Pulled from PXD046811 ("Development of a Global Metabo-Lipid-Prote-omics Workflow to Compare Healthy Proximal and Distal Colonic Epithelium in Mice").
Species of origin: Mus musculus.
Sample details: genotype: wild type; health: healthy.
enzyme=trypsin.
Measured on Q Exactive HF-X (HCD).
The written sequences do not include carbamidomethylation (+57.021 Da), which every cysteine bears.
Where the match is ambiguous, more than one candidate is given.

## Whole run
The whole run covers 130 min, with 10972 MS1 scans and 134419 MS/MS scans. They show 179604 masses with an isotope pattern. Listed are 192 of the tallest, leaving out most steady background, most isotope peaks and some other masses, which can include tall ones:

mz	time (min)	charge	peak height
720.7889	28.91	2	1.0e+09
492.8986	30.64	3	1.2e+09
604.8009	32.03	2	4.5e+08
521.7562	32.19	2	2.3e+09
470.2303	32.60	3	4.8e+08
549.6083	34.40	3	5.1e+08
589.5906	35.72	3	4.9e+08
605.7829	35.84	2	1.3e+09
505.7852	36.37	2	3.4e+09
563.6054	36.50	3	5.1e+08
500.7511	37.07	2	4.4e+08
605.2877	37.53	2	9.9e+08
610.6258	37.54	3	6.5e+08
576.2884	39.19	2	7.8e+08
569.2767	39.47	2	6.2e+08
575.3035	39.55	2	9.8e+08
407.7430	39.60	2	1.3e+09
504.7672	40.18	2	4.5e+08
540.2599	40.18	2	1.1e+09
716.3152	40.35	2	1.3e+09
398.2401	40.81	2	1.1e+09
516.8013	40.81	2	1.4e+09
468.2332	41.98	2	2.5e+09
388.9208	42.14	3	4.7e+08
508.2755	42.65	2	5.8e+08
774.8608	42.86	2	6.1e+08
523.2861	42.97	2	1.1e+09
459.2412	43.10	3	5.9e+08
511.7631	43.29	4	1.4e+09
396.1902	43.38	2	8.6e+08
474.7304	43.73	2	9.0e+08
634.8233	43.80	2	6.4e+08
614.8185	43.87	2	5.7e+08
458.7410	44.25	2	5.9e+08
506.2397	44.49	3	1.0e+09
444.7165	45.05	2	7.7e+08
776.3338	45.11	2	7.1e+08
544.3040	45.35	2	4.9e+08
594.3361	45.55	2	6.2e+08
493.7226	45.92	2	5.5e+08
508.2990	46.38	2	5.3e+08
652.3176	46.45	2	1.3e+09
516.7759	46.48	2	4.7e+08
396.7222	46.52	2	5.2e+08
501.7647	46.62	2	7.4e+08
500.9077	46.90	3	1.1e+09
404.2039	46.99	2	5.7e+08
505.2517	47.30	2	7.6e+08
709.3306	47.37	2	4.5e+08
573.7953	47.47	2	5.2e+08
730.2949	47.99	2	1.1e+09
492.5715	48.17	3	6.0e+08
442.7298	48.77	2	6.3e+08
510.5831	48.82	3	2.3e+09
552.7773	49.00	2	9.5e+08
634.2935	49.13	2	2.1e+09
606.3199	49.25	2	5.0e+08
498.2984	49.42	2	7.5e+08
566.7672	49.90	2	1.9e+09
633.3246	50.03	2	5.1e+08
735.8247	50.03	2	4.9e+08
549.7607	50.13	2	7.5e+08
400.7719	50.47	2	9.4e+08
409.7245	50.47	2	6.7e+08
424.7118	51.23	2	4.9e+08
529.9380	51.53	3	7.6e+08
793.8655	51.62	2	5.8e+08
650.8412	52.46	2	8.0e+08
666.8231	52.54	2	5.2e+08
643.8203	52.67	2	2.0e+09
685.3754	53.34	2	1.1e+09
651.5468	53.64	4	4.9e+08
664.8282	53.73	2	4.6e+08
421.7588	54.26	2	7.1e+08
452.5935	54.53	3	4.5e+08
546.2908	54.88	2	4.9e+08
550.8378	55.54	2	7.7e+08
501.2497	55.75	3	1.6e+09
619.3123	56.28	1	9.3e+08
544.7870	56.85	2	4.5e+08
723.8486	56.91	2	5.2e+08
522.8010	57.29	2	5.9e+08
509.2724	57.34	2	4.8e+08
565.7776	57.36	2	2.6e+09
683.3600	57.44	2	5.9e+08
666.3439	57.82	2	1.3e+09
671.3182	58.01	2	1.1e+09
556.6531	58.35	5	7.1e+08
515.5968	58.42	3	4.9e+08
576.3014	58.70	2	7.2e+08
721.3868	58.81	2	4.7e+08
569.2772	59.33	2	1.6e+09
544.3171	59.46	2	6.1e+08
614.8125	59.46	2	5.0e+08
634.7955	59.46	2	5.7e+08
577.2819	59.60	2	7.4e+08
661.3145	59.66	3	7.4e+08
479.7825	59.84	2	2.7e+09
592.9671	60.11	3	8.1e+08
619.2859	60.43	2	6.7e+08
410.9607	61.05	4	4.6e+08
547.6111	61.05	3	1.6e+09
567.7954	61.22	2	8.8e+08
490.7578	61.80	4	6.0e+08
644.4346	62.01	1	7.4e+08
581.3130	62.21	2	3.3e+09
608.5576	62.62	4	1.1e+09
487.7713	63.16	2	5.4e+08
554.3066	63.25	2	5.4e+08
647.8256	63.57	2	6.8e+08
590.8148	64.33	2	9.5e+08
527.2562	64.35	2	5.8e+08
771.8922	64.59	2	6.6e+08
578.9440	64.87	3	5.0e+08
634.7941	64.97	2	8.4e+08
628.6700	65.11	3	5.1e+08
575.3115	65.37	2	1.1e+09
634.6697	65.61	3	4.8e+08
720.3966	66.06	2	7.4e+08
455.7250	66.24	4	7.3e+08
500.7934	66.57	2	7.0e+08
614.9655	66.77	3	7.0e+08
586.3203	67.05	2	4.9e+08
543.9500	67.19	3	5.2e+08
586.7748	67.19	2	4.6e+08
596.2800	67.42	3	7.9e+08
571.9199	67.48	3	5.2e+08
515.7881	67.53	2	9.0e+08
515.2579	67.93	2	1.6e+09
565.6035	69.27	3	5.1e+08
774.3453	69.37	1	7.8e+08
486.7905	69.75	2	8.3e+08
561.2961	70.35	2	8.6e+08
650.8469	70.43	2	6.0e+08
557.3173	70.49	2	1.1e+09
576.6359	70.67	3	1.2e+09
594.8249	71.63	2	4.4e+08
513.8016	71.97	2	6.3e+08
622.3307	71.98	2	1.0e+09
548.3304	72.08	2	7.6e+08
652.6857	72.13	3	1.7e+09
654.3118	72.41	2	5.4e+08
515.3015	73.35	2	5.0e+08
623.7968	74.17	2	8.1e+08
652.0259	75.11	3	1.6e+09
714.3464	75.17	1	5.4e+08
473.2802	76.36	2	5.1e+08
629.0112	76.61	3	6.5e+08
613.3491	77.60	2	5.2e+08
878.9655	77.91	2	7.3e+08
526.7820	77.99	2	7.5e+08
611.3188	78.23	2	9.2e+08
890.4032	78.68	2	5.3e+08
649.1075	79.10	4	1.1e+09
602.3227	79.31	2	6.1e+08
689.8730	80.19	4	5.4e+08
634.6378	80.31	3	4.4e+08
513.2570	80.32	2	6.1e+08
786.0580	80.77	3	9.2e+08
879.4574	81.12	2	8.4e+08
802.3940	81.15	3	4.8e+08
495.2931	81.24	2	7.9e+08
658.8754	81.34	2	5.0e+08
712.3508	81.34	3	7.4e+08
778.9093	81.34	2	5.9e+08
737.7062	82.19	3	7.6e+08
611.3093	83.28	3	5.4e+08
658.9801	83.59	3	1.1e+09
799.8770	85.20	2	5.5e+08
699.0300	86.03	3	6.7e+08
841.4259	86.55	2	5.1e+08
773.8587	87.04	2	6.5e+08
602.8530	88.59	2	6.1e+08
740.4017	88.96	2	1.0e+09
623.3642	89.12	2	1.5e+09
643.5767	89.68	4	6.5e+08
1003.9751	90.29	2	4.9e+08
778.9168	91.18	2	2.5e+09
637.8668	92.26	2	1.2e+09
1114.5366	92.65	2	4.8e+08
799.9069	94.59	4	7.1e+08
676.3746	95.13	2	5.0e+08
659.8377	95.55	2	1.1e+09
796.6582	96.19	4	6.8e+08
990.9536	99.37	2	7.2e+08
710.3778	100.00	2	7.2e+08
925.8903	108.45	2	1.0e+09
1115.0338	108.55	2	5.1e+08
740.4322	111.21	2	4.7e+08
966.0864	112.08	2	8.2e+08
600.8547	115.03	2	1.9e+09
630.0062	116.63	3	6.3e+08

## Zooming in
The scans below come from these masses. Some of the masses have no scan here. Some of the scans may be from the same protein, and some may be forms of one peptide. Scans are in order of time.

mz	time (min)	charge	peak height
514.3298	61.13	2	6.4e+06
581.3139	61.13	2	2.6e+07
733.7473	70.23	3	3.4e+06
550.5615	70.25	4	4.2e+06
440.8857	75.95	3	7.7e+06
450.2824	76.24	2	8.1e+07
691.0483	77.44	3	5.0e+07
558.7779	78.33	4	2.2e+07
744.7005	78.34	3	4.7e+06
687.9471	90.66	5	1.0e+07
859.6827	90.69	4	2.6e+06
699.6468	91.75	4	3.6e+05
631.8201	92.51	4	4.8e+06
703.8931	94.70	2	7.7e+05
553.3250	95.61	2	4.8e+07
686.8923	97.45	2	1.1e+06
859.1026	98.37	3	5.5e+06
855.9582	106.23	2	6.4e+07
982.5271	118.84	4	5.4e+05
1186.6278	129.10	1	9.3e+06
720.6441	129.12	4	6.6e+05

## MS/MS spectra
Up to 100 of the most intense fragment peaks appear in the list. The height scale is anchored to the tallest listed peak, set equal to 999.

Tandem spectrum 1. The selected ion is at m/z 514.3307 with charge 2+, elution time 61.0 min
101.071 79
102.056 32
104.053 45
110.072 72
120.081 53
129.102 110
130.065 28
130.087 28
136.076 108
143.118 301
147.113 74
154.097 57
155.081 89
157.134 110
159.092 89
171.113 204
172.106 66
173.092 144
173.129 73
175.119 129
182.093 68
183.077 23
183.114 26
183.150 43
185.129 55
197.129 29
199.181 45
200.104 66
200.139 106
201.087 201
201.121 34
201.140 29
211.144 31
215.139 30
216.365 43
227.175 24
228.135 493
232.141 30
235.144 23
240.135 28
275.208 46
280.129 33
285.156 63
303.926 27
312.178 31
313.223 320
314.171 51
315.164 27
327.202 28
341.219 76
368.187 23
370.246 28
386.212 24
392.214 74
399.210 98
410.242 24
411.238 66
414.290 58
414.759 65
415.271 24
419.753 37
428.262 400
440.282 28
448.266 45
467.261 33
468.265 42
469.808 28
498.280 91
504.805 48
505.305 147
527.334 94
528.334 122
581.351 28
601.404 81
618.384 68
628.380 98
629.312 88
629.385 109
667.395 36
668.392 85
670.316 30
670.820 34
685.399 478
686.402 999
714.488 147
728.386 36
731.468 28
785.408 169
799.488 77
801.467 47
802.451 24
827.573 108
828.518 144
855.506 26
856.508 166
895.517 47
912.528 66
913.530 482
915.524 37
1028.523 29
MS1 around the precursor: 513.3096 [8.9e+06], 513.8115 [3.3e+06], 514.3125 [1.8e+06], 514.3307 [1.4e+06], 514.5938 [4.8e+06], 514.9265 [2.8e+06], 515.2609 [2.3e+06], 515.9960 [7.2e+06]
Ion assignments:
147.113 → y1 +K
275.208 → y2 +K
601.404 → y5 +NLV
714.488 → y6 +L
827.573 → y7 +I
414.290 → y7 2+
201.087 → b2 +AE
314.171 → b3 +I
129.102 → y1-H2O
130.087 → y1-NH3
469.808 → y8-H2O 2+
183.077 → b2-H2O
173.092 → a2
102.056 → immonium E
Peptide: AEILNLVKK
Certainty: high
From: Collagen alpha-3(VI) chain (Col6a3, E9PWQ3)
Probable second peptide in the scan: LAQSNGWGVMVSHR/3 at m/z 514.59, with y1 175.119, b2 185.129, y2 312.178, y3 399.210, y4 498.280, y6 728.386, y7 785.408

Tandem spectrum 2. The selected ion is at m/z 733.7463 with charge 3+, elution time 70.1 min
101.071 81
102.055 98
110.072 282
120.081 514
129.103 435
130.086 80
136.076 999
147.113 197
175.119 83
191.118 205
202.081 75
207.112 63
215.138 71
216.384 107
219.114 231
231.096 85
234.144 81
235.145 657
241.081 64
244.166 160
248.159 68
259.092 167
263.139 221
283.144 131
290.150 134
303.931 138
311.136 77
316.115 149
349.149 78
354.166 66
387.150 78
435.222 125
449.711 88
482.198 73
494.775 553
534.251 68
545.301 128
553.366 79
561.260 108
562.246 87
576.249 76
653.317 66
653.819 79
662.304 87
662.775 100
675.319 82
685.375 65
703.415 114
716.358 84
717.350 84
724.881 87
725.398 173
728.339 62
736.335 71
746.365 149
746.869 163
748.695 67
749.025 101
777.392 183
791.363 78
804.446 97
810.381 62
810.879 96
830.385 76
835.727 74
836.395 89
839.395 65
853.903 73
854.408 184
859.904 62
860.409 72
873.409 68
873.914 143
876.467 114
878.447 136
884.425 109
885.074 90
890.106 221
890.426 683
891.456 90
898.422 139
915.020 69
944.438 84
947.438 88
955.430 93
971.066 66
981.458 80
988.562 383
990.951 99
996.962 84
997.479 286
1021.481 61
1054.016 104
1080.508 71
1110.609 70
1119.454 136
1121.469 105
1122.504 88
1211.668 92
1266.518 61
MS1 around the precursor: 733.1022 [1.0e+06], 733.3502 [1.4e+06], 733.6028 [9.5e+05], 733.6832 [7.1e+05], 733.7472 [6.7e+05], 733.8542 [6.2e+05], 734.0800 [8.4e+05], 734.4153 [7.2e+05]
Ion assignments:
147.113 → y1 +K
703.415 → y8
804.446 → y9 +T
988.562 → y11 +PS
494.775 → y11 2+
545.301 → y12 2+ +T
971.066 → y20 2+
259.092 → b2 +EE
1211.668 → b11
129.103 → y1-H2O
130.086 → y1-NH3
241.081 → b2-H2O
354.166 → b3-H2O
102.055 → a1
231.096 → a2
Peptide: EELSSLKPILTPSTGAGVGSKK
Certainty: high
From: Collagen alpha-3(VI) chain (Col6a3, E9PWQ3)

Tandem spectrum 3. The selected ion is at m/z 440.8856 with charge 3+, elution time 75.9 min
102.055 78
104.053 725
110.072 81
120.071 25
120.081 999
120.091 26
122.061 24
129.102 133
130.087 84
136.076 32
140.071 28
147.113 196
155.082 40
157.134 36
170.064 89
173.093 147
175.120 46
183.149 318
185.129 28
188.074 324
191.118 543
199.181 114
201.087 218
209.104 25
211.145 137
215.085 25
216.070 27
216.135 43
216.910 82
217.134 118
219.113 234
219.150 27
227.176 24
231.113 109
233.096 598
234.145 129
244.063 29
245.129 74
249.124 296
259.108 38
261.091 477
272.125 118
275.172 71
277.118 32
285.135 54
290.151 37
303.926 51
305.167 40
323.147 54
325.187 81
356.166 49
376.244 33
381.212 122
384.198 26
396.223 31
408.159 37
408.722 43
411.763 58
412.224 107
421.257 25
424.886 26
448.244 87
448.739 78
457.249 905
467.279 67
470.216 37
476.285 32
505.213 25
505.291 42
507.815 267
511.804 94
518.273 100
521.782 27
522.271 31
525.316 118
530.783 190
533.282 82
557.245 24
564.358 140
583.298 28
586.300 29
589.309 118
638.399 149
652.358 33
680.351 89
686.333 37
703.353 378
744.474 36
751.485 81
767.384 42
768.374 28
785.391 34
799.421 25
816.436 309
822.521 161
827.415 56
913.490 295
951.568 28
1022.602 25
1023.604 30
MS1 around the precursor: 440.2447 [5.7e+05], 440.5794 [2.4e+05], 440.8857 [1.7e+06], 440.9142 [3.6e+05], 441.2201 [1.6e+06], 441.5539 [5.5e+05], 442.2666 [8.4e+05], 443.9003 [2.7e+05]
Ion assignments:
147.113 → y1 +K
234.145 → y2 +S
381.212 → y3 +F
518.273 → y4 +H
589.309 → y5 +A
703.353 → y6 +N
816.436 → y7 +L
408.722 → y7 2+
913.490 → y8 +P
457.249 → y8 2+
305.167 → y8 3+
530.783 → y9 2+ +F
261.091 → b2 +ME
408.159 → b3 +F
505.213 → b4 +P
129.102 → y1-H2O
130.087 → y1-NH3
216.135 → y2-H2O
686.333 → y6-NH3
448.244 → y8-H2O 2+
448.739 → y8-NH3 2+
521.782 → y9-H2O 2+
522.271 → y9-NH3 2+
586.300 → y10-H2O 2+
233.096 → a2
183.149 → internal PL-CO
209.104 → internal AH
211.145 → internal PL
217.134 → internal FP-CO
245.129 → internal FP
249.124 → internal EF-CO
259.108 → internal EF-H2O
277.118 → internal EF
285.135 → internal HF
323.147 → internal NAH
325.187 → internal PLN
396.223 → internal PLNA
470.216 → internal NAHF
533.282 → internal PLNAH
680.351 → internal PLNAHF
102.055 → immonium E
104.053 → immonium M
110.072 → immonium H
120.081 → immonium F
Peptide: MEFPLNAHFSK
Certainty: very high
From: Collagen alpha-3(VI) chain (Col6a3, E9PWQ3)

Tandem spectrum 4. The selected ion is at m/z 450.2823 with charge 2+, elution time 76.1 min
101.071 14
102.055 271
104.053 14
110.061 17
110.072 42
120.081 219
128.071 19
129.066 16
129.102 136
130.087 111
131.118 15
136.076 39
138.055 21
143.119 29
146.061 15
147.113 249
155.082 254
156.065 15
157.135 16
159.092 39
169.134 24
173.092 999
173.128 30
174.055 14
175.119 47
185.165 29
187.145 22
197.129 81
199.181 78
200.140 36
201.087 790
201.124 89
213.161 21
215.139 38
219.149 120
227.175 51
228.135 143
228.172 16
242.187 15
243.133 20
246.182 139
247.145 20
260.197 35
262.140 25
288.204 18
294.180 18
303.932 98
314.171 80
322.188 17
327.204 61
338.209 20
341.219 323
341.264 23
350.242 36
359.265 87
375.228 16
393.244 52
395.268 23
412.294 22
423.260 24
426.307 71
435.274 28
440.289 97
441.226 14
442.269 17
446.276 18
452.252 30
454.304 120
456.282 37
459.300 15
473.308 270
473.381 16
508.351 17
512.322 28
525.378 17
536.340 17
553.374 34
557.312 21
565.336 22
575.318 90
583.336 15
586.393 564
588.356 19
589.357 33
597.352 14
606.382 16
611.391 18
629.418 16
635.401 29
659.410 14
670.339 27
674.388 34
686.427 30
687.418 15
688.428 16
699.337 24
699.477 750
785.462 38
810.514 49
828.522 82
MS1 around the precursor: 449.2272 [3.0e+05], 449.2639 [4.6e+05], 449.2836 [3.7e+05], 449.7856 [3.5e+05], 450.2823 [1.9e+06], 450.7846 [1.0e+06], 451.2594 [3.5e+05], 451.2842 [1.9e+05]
Against scan 1, the neutral mass is about 128.10 Da lighter. The peaks in common include scan 1's b2, b3 and y1. Moved by the same mass, divided by the ion's charge: scan 1's y5 to 473.308 (y4 here), y6 to 586.393 (y5 here), y7 to 699.477 (y6 here), y7 2+ to 350.242 (y6 2+ here).
Ion assignments:
147.113 → y1 +K
246.182 → y2 +V
359.265 → y3 +L
473.308 → y4 +N
586.393 → y5 +L
699.477 → y6 +I
350.242 → y6 2+
828.522 → y7 +E
201.087 → b2 +AE
314.171 → b3 +I
129.102 → y1-H2O
130.087 → y1-NH3
228.172 → y2-H2O
456.282 → y4-NH3
810.514 → y7-H2O
173.092 → a2
185.165 → internal LV-CO
199.181 → internal IL-CO
200.140 → internal LN-CO
213.161 → internal LV
215.139 → internal EI-CO
227.175 → internal IL
228.135 → internal LN
243.133 → internal EI
327.204 → internal NLV
341.219 → internal ILN
440.289 → internal LNLV
454.304 → internal ILNL
102.055 → immonium E
Peptide: AEILNLVK
Certainty: very high
From: Collagen alpha-3(VI) chain (Col6a3, E9PWQ3)

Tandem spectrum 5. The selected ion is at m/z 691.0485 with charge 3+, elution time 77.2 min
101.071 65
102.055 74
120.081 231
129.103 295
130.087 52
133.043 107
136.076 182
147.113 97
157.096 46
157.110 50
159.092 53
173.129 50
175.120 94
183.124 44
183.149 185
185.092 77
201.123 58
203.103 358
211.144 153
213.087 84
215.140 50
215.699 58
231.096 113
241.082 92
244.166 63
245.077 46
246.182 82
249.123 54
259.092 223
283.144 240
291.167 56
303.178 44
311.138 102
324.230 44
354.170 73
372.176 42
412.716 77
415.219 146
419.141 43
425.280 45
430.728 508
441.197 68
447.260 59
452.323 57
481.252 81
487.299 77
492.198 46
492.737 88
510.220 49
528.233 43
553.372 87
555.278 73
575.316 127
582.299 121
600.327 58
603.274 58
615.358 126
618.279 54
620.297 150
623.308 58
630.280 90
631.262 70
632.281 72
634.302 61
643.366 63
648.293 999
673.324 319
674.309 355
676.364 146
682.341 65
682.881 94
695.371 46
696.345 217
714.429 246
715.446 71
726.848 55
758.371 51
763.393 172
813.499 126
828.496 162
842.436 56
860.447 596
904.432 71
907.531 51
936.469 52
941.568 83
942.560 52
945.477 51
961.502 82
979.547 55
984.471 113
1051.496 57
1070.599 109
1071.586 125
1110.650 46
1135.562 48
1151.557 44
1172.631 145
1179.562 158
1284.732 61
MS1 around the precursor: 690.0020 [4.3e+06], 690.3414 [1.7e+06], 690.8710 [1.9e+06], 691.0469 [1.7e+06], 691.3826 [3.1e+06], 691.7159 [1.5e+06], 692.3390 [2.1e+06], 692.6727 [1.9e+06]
Against scan 2, the neutral mass is about 128.09 Da lighter. Shared peaks include scan 2's b2 and y1. Shifted by that mass, divided by the ion's charge: scan 2's y8 to 575.316 (y7 here), y9 to 676.364 (y8 here), y11 2+ to 430.728 (y10 2+ here), y12 2+ to 481.252 (y11 2+ here).
Ion assignments:
147.113 → y1 +K
291.167 → y3 +GS
447.260 → y5 +GV
575.316 → y7 +GA
676.364 → y8 +T
763.393 → y9 +S
860.447 → y10 +P
430.728 → y10 2+
961.502 → y11 +T
481.252 → y11 2+
1284.732 → y14 +PIL
259.092 → b2 +EE
372.176 → b3 +L
1110.650 → b10
129.103 → y1-H2O
130.087 → y1-NH3
842.436 → y10-H2O
241.082 → b2-H2O
354.170 → b3-H2O
441.197 → b4-H2O
528.233 → b5-H2O
979.547 → b9-H2O
102.055 → a1
231.096 → a2
324.230 → internal PIL
425.280 → internal PILT
452.323 → internal LKPI
Peptide: EELSSLKPILTPSTGAGVGSK
Certainty: very high
From: Collagen alpha-3(VI) chain (Col6a3, E9PWQ3)
Probable second peptide in the scan: FYEQVVQAIQR/2 at m/z 690.87, with y1 175.120, y2 303.178, b2 311.138, y4 487.299, y5 615.358, y6 714.429, y7 813.499, y9 1070.599

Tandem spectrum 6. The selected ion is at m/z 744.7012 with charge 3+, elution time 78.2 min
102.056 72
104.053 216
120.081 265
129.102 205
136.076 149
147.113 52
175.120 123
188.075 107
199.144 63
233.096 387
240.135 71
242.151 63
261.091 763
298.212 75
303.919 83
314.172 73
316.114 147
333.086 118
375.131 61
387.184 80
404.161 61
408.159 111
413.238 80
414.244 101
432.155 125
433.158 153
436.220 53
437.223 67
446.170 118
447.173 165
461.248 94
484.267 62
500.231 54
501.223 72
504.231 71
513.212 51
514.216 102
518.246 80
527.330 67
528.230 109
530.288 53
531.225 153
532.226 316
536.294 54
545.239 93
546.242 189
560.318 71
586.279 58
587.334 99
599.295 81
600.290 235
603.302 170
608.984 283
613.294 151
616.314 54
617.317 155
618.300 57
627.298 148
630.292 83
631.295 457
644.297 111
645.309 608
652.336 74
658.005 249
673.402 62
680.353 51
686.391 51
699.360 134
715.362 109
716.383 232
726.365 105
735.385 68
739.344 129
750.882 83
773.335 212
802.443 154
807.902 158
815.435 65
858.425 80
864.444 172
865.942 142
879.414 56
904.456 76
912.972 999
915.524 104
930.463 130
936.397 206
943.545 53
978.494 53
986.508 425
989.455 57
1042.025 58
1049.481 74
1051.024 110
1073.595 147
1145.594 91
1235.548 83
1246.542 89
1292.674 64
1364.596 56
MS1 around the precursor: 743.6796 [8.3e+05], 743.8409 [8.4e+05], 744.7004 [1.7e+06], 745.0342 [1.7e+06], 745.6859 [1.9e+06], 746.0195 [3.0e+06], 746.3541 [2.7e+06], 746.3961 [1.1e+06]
Relative to scan 3, the neutral mass is about 911.45 Da heavier. Shared peaks include scan 3's b2 and b3. Shifted by that mass, divided by the ion's charge: scan 3's y2 to 1145.594 (y10 here), y3 to 1292.674 (y11 here), y7 2+ to 864.444 (y15 2+ here), y8 2+ to 912.972 (y16 2+ here), y8 3+ to 608.984 (y16 3+ here).
Ion assignments:
175.120 → y1 +R
587.334 → y5
686.391 → y6 +V
815.435 → y7 +E
930.463 → y8 +D
1145.594 → y10 +SK
1292.674 → y11 +F
715.362 → y12 2+ +H
750.882 → y13 2+ +A
807.902 → y14 2+ +N
864.444 → y15 2+ +L
912.972 → y16 2+ +P
608.984 → y16 3+
986.508 → y17 2+ +F
658.005 → y17 3+
1051.024 → y18 2+ +E
261.091 → b2 +ME
408.159 → b3 +F
618.300 → b5 +PL
904.456 → y16-NH3 2+
1042.025 → y18-H2O 2+
600.290 → b5-H2O
233.096 → a2
680.353 → internal PLNAHF
102.056 → immonium E
104.053 → immonium M
120.081 → immonium F
Peptide: MEFPLNAHFSKDEVQNAVR
Certainty: very high
From: Collagen alpha-3(VI) chain (Col6a3, E9PWQ3)
Probable second peptide in the scan: QKGYFFVEGELYCETHAR/3 at m/z 745.35, with y6 773.335, y7 936.397, y8 1049.481, y10 1235.548, y11 1364.596

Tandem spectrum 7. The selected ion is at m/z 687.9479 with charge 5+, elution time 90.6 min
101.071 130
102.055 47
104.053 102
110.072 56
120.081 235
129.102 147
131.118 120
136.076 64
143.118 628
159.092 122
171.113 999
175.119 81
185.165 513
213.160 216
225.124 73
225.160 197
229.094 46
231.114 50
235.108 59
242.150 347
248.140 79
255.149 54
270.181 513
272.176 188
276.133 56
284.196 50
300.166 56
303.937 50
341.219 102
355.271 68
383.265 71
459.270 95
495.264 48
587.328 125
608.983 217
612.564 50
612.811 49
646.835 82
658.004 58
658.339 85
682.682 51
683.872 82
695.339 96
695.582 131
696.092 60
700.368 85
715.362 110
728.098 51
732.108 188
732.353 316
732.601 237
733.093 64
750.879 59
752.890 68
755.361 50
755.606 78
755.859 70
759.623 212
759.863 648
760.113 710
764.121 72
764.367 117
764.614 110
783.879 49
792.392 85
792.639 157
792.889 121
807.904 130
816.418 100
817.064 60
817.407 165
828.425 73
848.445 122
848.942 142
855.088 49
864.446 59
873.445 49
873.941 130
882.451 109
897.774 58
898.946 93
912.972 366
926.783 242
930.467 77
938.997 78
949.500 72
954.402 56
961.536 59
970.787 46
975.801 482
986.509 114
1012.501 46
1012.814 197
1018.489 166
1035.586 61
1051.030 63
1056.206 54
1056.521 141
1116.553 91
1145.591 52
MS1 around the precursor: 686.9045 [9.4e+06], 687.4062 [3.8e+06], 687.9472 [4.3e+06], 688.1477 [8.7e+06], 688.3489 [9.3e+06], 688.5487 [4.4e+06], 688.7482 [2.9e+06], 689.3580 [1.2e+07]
Compared with scan 6, the neutral mass is about 1203.62 Da heavier. Shared peaks include that scan's y13 2+, y14 2+, y15 2+, y16 2+, y16 3+, y17 2+, y17 3+ and y18 2+.
Ion assignments:
175.119 → y1 +R
459.270 → y4 +NAV
587.328 → y5 +Q
930.467 → y8 +DEV
1145.591 → y10 +SK
646.835 → y11 2+ +F
715.362 → y12 2+ +H
750.879 → y13 2+ +A
807.904 → y14 2+ +N
864.446 → y15 2+ +L
912.972 → y16 2+ +P
608.983 → y16 3+
986.509 → y17 2+ +F
658.004 → y17 3+
1051.030 → y18 2+ +E
1116.553 → y19 2+ +M
816.418 → y21 3+ +SK
897.774 → y23 3+ +ED
926.783 → y24 3+ +S
975.801 → y25 3+ +F
1018.489 → y26 3+ +Q
171.113 → b2 +VA
270.181 → b3 +V
383.265 → b4 +I
143.118 → a2
355.271 → a4
284.196 → internal AVI
341.219 → internal VIQ
101.071 → immonium Q
102.055 → immonium E
104.053 → immonium M
110.072 → immonium H
120.081 → immonium F
658.339 → y17 3+ 13C
Peptide: VAVIQFSEDSKMEFPLNAHFSKDEVQNAVR
Certainty: very high
From: Collagen alpha-3(VI) chain (Col6a3, E9PWQ3)

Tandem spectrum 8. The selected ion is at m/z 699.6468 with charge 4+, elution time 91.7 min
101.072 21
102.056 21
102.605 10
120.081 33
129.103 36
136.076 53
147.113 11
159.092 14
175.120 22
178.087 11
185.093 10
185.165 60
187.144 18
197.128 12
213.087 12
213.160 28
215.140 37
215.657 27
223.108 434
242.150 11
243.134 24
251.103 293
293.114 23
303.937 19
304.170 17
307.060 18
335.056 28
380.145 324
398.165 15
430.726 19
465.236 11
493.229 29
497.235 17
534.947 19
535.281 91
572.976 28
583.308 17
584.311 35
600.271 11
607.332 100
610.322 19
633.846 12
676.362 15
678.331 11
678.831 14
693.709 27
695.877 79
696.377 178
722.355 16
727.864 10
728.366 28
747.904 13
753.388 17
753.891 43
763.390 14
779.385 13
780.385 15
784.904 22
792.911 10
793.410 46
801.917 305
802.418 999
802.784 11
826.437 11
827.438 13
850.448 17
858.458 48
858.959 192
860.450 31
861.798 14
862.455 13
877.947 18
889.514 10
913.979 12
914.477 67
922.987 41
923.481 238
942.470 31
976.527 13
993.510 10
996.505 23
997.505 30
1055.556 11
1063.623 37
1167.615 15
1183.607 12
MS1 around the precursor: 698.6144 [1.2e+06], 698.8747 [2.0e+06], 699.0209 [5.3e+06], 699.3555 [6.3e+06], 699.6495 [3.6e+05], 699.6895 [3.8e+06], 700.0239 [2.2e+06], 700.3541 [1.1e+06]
Ion assignments:
147.113 → y1 +K
676.362 → y8
763.390 → y9 +S
860.450 → y10 +P
430.726 → y10 2+
213.160 → b2 +VI
129.103 → y1-H2O
583.308 → b10-NH3 2+
185.165 → a2
101.072 → immonium Q
102.056 → immonium E
Peptide: VIQLNREELSSLKPILTPSTGAGVGSK via the M+1 peak
Certainty: very low
Close rivals: VIQLN[Deamidated]REELSSLKPILTPSTGAGVGSK (very low)
Either deamidation, or the instrument picked a heavier isotope.
From: Collagen alpha-3(VI) chain (Col6a3, E9PWQ3), if the peptide is right

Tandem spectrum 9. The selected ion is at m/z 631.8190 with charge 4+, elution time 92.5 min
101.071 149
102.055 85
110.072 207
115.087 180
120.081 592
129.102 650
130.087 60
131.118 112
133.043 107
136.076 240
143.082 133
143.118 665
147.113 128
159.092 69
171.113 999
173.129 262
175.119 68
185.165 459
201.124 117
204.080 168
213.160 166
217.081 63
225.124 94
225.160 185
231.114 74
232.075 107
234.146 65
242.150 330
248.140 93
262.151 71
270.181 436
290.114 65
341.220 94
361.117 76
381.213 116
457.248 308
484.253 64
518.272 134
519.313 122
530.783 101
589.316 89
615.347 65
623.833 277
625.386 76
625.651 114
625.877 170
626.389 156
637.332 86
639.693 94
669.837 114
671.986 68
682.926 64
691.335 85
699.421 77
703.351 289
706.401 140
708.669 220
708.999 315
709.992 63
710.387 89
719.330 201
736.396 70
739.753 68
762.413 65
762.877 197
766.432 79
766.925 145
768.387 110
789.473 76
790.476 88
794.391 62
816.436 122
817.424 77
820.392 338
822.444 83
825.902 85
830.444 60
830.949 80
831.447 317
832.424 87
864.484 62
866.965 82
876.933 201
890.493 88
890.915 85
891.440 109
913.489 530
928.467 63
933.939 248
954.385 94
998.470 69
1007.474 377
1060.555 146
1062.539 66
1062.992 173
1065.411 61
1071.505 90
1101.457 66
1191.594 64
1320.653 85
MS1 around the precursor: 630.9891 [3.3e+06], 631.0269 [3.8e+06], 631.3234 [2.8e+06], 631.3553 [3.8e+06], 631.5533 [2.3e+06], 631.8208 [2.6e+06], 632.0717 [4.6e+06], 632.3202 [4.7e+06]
Against scan 7, the neutral mass is about 911.46 Da lighter. Shared peaks include scan 7's b2 and b3. Shifted by that mass, divided by the ion's charge: scan 7's y16 2+ to 457.248 (y8 2+ here), y17 2+ to 530.783 (y9 2+ here), y25 3+ to 671.986 (y17 3+ here).
Ion assignments:
147.113 → y1 +K
234.146 → y2 +S
381.213 → y3 +F
518.272 → y4 +H
589.316 → y5 +A
703.351 → y6 +N
816.436 → y7 +L
913.489 → y8 +P
457.248 → y8 2+
1060.555 → y9 +F
530.783 → y9 2+
1320.653 → y11 +ME
768.387 → y13 2+ +SK
825.902 → y14 2+ +D
933.939 → y16 2+ +SE
1007.474 → y17 2+ +F
671.986 → y17 3+
1071.505 → y18 2+ +Q
171.113 → b2 +VA
270.181 → b3 +V
129.102 → y1-H2O
130.087 → y1-NH3
998.470 → y17-H2O 2+
1062.992 → y18-NH3 2+
143.118 → a2
341.220 → internal VIQ
101.071 → immonium Q
102.055 → immonium E
110.072 → immonium H
120.081 → immonium F
Peptide: VAVIQFSEDSKMEFPLNAHFSK
Certainty: very high
From: Collagen alpha-3(VI) chain (Col6a3, E9PWQ3)

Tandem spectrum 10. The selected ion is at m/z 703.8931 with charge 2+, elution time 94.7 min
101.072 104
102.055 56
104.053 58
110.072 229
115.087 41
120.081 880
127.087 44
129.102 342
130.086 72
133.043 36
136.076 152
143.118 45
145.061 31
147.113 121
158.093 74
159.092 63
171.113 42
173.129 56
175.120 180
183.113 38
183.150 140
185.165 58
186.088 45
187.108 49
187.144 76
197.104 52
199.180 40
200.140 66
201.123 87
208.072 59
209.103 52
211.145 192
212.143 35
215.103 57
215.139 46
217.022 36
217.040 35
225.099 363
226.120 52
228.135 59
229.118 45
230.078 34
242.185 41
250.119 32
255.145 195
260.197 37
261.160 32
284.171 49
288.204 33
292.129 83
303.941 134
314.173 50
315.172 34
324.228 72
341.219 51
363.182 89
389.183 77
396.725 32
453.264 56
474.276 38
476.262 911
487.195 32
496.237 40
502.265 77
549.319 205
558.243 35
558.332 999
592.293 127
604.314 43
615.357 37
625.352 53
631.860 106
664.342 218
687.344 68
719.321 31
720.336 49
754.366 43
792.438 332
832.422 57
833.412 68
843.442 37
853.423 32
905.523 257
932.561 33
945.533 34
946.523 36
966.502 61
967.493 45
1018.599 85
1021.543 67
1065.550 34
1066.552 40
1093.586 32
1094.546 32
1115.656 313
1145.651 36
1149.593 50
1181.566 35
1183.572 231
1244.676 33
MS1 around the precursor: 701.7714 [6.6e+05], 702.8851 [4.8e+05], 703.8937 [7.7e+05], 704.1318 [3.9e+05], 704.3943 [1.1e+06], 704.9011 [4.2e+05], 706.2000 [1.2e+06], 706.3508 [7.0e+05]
Ion assignments:
175.120 → y1 +R
549.319 → y4 +FVQ
664.342 → y5 +D
792.438 → y6 +K
396.725 → y6 2+
905.523 → y7 +L
453.264 → y7 2+
1018.599 → y8 +L
1115.656 → y9 +P
558.332 → y9 2+
631.860 → y10 2+ +F
145.061 → b2 +SG
292.129 → b3 +F
389.183 → b4 +P
502.265 → b5 +L
615.357 → b6 +L
158.093 → y1-NH3
474.276 → a5
324.228 → internal PLL
101.072 → immonium Q
120.081 → immonium F
Peptide: SGFPLLKDFVQR
Certainty: very high
From: Collagen alpha-3(VI) chain (Col6a3, E9PWQ3)

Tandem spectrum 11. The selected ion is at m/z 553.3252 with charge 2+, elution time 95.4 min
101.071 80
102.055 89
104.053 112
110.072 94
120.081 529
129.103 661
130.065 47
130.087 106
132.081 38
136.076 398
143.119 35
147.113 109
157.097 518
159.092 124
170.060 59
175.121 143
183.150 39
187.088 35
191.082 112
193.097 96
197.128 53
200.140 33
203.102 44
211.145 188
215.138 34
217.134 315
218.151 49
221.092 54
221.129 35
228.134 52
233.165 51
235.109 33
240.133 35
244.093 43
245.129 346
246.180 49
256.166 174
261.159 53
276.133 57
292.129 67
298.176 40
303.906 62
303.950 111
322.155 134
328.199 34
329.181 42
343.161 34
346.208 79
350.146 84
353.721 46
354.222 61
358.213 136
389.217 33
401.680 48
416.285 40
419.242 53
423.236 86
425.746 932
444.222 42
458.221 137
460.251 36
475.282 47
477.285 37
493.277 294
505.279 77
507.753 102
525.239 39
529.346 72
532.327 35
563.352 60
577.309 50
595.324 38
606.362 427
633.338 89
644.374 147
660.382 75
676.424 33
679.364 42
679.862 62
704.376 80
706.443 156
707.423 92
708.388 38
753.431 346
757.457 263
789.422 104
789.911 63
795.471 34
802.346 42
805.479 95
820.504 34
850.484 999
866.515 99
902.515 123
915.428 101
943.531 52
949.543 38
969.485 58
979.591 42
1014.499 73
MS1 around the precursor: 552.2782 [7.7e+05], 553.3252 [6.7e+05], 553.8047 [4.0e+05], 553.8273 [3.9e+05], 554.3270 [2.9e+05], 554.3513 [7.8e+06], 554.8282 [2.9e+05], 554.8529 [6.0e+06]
Ion assignments:
147.113 → y1 +K
218.151 → y2 +A
346.208 → y3 +Q
493.277 → y4 +F
606.362 → y5 +I
753.431 → y6 +F
850.484 → y7 +P
425.746 → y7 2+
949.543 → y8 +V
475.282 → y8 2+
157.097 → b2 +GV
256.166 → b3 +V
130.087 → y1-NH3
200.140 → y2-H2O
328.199 → y3-H2O
329.181 → y3-NH3
129.103 → a2
197.128 → internal VP
217.134 → internal PF-CO
233.165 → internal FI-CO
245.129 → internal PF
261.159 → internal FI
276.133 → internal FQ
358.213 → internal PFI
389.217 → internal IFQ
505.279 → internal PFIF
633.338 → internal PFIFQ
704.376 → internal PFIFQA
101.071 → immonium Q
120.081 → immonium F
Peptide: GVVPFIFQAK
Certainty: very high
From: Collagen alpha-3(VI) chain (Col6a3, E9PWQ3)

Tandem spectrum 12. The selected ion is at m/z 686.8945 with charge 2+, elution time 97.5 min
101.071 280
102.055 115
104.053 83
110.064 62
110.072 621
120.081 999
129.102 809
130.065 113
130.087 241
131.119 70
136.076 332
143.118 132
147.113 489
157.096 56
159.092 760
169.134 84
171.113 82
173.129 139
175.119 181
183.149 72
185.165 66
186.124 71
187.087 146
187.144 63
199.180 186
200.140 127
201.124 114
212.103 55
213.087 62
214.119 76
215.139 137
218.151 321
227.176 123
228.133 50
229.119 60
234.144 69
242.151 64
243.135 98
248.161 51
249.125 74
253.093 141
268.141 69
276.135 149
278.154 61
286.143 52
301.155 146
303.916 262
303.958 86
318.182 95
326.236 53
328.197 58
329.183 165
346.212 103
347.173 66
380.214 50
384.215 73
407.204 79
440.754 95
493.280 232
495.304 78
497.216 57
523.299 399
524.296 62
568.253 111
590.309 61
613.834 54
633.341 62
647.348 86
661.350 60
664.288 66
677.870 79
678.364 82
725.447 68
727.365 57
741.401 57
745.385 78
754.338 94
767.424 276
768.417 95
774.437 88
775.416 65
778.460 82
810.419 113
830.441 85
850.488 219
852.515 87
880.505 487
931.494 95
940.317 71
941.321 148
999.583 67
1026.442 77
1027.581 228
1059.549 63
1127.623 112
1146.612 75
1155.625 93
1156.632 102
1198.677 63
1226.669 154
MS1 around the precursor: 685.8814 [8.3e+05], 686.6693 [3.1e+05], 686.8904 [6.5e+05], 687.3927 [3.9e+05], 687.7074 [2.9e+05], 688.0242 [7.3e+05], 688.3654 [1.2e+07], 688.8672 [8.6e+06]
Relative to scan 11, this peptide measures about 267.14 Da heavier. Recurring here: scan 11's y1, y2, y3, y4 and y7. Moved by the same mass: that scan's b3 to 523.299 (b5 here).
Ion assignments:
147.113 → y1 +K
218.151 → y2 +A
346.212 → y3 +Q
493.280 → y4 +F
850.488 → y7 +PFI
268.141 → b2 +[Gln->pyro-Glu]-QR
523.299 → b5 +GVV
767.424 → b7 +PF
384.215 → b7 2+
880.505 → b8 +I
440.754 → b8 2+
1027.581 → b9 +F
1155.625 → b10 +Q
1226.669 → b11 +A
613.834 → b11 2+
129.102 → y1-H2O
130.087 → y1-NH3
200.140 → y2-H2O
201.124 → y2-NH3
328.197 → y3-H2O
329.183 → y3-NH3
407.204 → b4-NH3
495.304 → a5
852.515 → a8
999.583 → a9
1198.677 → a11
347.173 → internal FQA
633.341 → internal PFIFQ
101.071 → immonium Q
120.081 → immonium F
1156.632 → b10 13C
Peptide: [Gln->pyro-Glu]-QRGVVPFIFQAK
Certainty: very high
From: Collagen alpha-3(VI) chain (Col6a3, E9PWQ3)

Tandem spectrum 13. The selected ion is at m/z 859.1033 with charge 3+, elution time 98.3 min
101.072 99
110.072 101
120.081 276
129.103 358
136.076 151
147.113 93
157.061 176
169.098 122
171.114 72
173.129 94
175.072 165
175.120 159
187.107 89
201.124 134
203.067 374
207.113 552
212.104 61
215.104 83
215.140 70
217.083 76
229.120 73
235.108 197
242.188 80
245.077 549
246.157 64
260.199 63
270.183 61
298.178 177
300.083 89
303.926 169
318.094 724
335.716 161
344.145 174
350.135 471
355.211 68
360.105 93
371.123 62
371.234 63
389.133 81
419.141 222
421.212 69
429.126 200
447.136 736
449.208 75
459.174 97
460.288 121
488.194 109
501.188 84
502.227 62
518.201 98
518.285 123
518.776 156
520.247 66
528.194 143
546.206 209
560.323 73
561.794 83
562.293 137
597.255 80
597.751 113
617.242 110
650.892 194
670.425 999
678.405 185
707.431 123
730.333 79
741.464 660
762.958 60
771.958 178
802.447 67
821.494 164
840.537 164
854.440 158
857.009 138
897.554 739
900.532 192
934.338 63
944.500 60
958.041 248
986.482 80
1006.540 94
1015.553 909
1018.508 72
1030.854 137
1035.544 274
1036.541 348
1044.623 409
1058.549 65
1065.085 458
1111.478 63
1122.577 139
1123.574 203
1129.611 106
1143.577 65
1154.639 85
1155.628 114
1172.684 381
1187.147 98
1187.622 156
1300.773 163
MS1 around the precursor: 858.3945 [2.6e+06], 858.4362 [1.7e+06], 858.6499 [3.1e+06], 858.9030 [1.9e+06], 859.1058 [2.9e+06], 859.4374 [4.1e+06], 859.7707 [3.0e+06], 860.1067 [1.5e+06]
Ion assignments:
175.120 → y1 +R
246.157 → y2 +A
460.288 → y4 +TI
670.425 → y6 +PL
335.716 → y6 2+
741.464 → y7 +A
371.234 → y7 2+
840.537 → y8 +V
897.554 → y9 +G
1044.623 → y10 +F
1172.684 → y11 +Q
1300.773 → y12 +K
650.892 → y12 2+
707.431 → y13 2+ +L
771.958 → y14 2+ +E
821.494 → y15 2+ +V
857.009 → y16 2+ +A
900.532 → y17 2+ +S
958.041 → y18 2+ +D
1015.553 → y19 2+ +D
1065.085 → y20 2+ +V
1129.611 → y21 2+ +E
203.067 → b2 +SD
318.094 → b3 +D
447.136 → b4 +E
546.206 → b5 +V
934.338 → b9
762.958 → y14-H2O 2+
1006.540 → y19-H2O 2+
300.083 → b3-H2O
429.126 → b4-H2O
528.194 → b5-H2O
175.072 → a2
419.141 → a4
169.098 → internal AP
171.114 → internal AV
187.107 → internal VD-CO
201.124 → internal EV-CO
215.104 → internal VD
215.140 → internal LT
217.083 → internal DE-CO
229.120 → internal EV
242.188 → internal LK
245.077 → internal DE
344.145 → internal DEV
360.105 → internal DDE
389.133 → internal DDSA
459.174 → internal DDEV
101.072 → immonium Q
120.081 → immonium F
Peptide: SDDEVDDSAVELKQFGVAPLTIAR
Certainty: very high
From: Collagen alpha-3(VI) chain (Col6a3, E9PWQ3)
Probable second peptide in the scan: SFDVAPCDEHGSDLVTVYDSLSPMEPHAVVR/4 at m/z 858.15, with b2 235.108, b3 350.135, b4 449.208, y6 678.405, y9 1035.544, y10 1122.577

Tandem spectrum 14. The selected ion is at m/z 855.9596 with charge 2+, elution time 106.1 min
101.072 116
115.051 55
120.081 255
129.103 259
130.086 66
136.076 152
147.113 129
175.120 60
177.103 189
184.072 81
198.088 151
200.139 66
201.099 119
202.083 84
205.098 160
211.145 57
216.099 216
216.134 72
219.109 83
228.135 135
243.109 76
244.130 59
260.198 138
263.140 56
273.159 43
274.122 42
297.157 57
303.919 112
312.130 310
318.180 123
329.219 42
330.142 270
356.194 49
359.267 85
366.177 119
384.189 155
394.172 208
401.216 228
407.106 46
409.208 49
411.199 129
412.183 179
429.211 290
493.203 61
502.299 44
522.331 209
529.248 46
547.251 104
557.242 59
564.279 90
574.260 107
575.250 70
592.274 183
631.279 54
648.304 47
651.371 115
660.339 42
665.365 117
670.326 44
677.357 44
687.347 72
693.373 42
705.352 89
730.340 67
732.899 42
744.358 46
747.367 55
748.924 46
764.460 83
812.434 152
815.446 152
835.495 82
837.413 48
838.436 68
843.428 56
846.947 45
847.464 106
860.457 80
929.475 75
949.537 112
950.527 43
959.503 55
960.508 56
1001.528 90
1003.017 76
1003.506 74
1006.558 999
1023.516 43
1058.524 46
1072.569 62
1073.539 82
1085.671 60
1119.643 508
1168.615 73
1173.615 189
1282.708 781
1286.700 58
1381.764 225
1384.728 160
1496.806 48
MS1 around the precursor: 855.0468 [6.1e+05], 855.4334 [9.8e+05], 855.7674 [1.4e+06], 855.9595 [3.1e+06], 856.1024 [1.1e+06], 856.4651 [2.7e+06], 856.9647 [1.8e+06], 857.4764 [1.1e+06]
Ion assignments:
147.113 → y1 +K
260.198 → y2 +L
359.267 → y3 +V
522.331 → y4 +Y
651.371 → y5 +E
764.460 → y6 +L
835.495 → y7 +A
949.537 → y8 +N
1006.558 → y9 +G
1119.643 → y10 +I
1282.708 → y11 +Y
115.051 → b2 +GG
202.083 → b3 +S
330.142 → b4 +Q
429.211 → b5 +V
592.274 → b6 +Y
705.352 → b7 +I
129.103 → y1-H2O
130.086 → y1-NH3
184.072 → b3-H2O
312.130 → b4-H2O
411.199 → b5-H2O
412.183 → b5-NH3
574.260 → b6-H2O
575.250 → b6-NH3
687.347 → b7-H2O
401.216 → a5
564.279 → a6
846.947 → p-H2O 2+
198.088 → internal SQ-H2O
200.139 → internal QV-CO
216.099 → internal SQ
228.135 → internal QV
243.109 → internal GNA
263.140 → internal VY
356.194 → internal IGNA
101.072 → immonium Q
136.076 → immonium Y
Peptide: GGSQVYIGNALEYVLK
Certainty: very high
From: Collagen alpha-3(VI) chain (Col6a3, E9PWQ3)

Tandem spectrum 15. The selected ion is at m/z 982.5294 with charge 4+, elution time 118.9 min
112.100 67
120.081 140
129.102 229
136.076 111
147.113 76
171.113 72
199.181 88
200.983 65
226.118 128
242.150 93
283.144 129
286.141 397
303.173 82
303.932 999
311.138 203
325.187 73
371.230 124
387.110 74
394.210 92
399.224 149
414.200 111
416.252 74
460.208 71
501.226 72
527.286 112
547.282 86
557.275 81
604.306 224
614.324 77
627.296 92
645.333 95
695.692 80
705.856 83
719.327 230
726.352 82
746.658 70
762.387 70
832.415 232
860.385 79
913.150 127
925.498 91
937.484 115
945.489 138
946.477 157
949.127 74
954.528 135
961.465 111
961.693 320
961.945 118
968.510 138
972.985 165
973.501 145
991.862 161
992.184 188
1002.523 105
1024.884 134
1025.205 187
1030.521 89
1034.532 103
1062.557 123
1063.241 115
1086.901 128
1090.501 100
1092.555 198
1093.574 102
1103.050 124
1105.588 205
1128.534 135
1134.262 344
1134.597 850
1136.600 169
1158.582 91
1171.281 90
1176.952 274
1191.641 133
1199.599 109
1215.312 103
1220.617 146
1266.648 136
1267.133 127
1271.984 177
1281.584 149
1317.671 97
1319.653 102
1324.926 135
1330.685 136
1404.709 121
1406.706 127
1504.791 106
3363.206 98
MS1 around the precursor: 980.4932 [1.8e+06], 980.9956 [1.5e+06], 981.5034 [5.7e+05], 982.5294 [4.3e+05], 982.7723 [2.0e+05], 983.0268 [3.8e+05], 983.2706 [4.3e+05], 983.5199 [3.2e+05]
Ion assignments:
547.282 → y5
604.306 → y6 +G
719.327 → y7 +D
832.415 → y8 +I
945.489 → y9 +L
1092.555 → y10 +F
1191.641 → y11 +V
1030.521 → y20 2+
1266.648 → y25 2+
1330.685 → y26 2+ +K
991.862 → y29 3+ +SLL
1024.884 → y30 3+ +V
1062.557 → y31 3+ +I
1134.262 → y33 3+ +SQ
1176.952 → y34 3+ +Q
1271.984 → y37 3+ +GDL
171.113 → b2 +IG
286.141 → b3 +D
399.224 → b4 +L
527.286 → b5 +Q
614.324 → b6 +S
954.528 → b9 +QIV
1093.574 → y22-H2O 2+
937.484 → b9-NH3
925.498 → b18-H2O 2+
1002.523 → b20-H2O 2+
371.230 → a4
414.200 → internal GDLQ
120.081 → immonium F
1134.597 → y33 3+ 13C
Peptide: IGDLQSQIVSLLKAEQGSGPVSGEKDVVFLIDGSEGVR
Certainty: very high
From: Collagen alpha-3(VI) chain (Col6a3, E9PWQ3)

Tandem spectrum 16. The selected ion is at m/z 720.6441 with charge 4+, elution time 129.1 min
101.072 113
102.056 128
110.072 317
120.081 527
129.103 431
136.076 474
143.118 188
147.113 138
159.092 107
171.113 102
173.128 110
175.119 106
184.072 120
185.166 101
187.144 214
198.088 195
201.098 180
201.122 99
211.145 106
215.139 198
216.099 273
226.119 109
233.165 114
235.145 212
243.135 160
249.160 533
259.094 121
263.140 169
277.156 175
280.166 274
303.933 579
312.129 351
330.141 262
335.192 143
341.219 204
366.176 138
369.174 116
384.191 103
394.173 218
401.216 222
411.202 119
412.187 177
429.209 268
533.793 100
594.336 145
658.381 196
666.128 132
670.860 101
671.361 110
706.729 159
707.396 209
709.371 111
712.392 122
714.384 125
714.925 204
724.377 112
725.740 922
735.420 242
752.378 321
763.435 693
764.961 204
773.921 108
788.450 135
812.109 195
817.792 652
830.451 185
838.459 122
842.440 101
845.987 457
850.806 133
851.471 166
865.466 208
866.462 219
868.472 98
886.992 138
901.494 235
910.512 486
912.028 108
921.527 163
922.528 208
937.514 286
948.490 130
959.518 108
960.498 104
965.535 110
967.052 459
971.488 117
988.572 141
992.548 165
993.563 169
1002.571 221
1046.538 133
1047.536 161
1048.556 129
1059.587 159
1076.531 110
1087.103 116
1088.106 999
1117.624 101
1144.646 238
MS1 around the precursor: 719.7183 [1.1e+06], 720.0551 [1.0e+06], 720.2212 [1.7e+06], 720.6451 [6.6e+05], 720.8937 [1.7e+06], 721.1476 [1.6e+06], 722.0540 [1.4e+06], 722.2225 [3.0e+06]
Ion assignments:
175.119 → y1 +R
594.336 → y10 2+
658.381 → y11 2+ +K
714.925 → y12 2+ +L
845.987 → y14 2+ +YV
910.512 → y15 2+ +E
967.052 → y16 2+ +L
1002.571 → y17 2+ +A
1059.587 → y18 2+ +N
706.729 → y18 3+
1088.106 → y19 2+ +G
725.740 → y19 3+
1144.646 → y20 2+ +I
763.435 → y20 3+
817.792 → y21 3+ +Y
850.806 → y22 3+ +V
330.141 → b4
429.209 → b5 +V
993.563 → y17-H2O 2+
184.072 → b3-H2O
312.129 → b4-H2O
411.202 → b5-H2O
412.187 → b5-NH3
401.216 → a5
143.118 → internal IG-CO
171.113 → internal IG
198.088 → internal SQ-H2O
211.145 → internal PL
215.139 → internal LE-CO
216.099 → internal SQ
235.145 → internal VY-CO
243.135 → internal LE
249.160 → internal YI-CO
263.140 → internal VY
277.156 → internal YI
101.072 → immonium Q
102.056 → immonium E
120.081 → immonium F
136.076 → immonium Y
Peptide: GGSQVYIGNALEYVLKNIFQRPLGSR
Certainty: very high
From: Collagen alpha-3(VI) chain (Col6a3, E9PWQ3)
Probable second peptide in the scan: TDVNKIEEFLEEVLCPPK/3 at m/z 720.70, with y1 147.113, y3 341.219, y7 842.440, y8 971.488, b9 1076.531

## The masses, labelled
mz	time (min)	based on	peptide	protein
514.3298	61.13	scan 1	AEILNLVKK	Col6a3
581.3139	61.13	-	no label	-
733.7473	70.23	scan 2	EELSSLKPILTPSTGAGVGSKK	Col6a3
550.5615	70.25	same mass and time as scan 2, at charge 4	EELSSLKPILTPSTGAGVGSKK	Col6a3
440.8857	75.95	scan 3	MEFPLNAHFSK	Col6a3
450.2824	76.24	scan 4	AEILNLVK	Col6a3
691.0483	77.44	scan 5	EELSSLKPILTPSTGAGVGSK	Col6a3
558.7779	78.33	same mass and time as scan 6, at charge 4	MEFPLNAHFSKDEVQNAVR	Col6a3
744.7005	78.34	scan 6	MEFPLNAHFSKDEVQNAVR	Col6a3
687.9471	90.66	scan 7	VAVIQFSEDSKMEFPLNAHFSKDEVQNAVR	Col6a3
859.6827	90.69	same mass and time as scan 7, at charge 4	VAVIQFSEDSKMEFPLNAHFSKDEVQNAVR	Col6a3
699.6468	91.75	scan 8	VIQLNREELSSLKPILTPSTGAGVGSK via the M+1 peak (only a guess)	Col6a3, if the peptide is right
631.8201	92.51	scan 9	VAVIQFSEDSKMEFPLNAHFSK	Col6a3
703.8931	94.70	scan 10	SGFPLLKDFVQR	Col6a3
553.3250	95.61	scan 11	GVVPFIFQAK	Col6a3
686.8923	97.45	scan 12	[Gln->pyro-Glu]-QRGVVPFIFQAK	Col6a3
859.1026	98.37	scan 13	SDDEVDDSAVELKQFGVAPLTIAR	Col6a3
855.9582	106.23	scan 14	GGSQVYIGNALEYVLK	Col6a3
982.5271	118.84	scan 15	IGDLQSQIVSLLKAEQGSGPVSGEKDVVFLIDGSEGVR	Col6a3
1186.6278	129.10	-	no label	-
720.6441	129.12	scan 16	GGSQVYIGNALEYVLKNIFQRPLGSR	Col6a3

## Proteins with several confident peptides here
- Scans 1, 2, 3, 4, 5, 6, 7, 9, 10, 11, 12, 13, 14, 15 and 16: 15 peptides of Collagen alpha-3(VI) chain (Col6a3, E9PWQ3). These scans cover residues 896-904, 964-975, 1001-1050, 1208-1229, 1268-1297, 1303-1328 and 1345-1368 of its 3284 residues. Scan 8 may belong here too.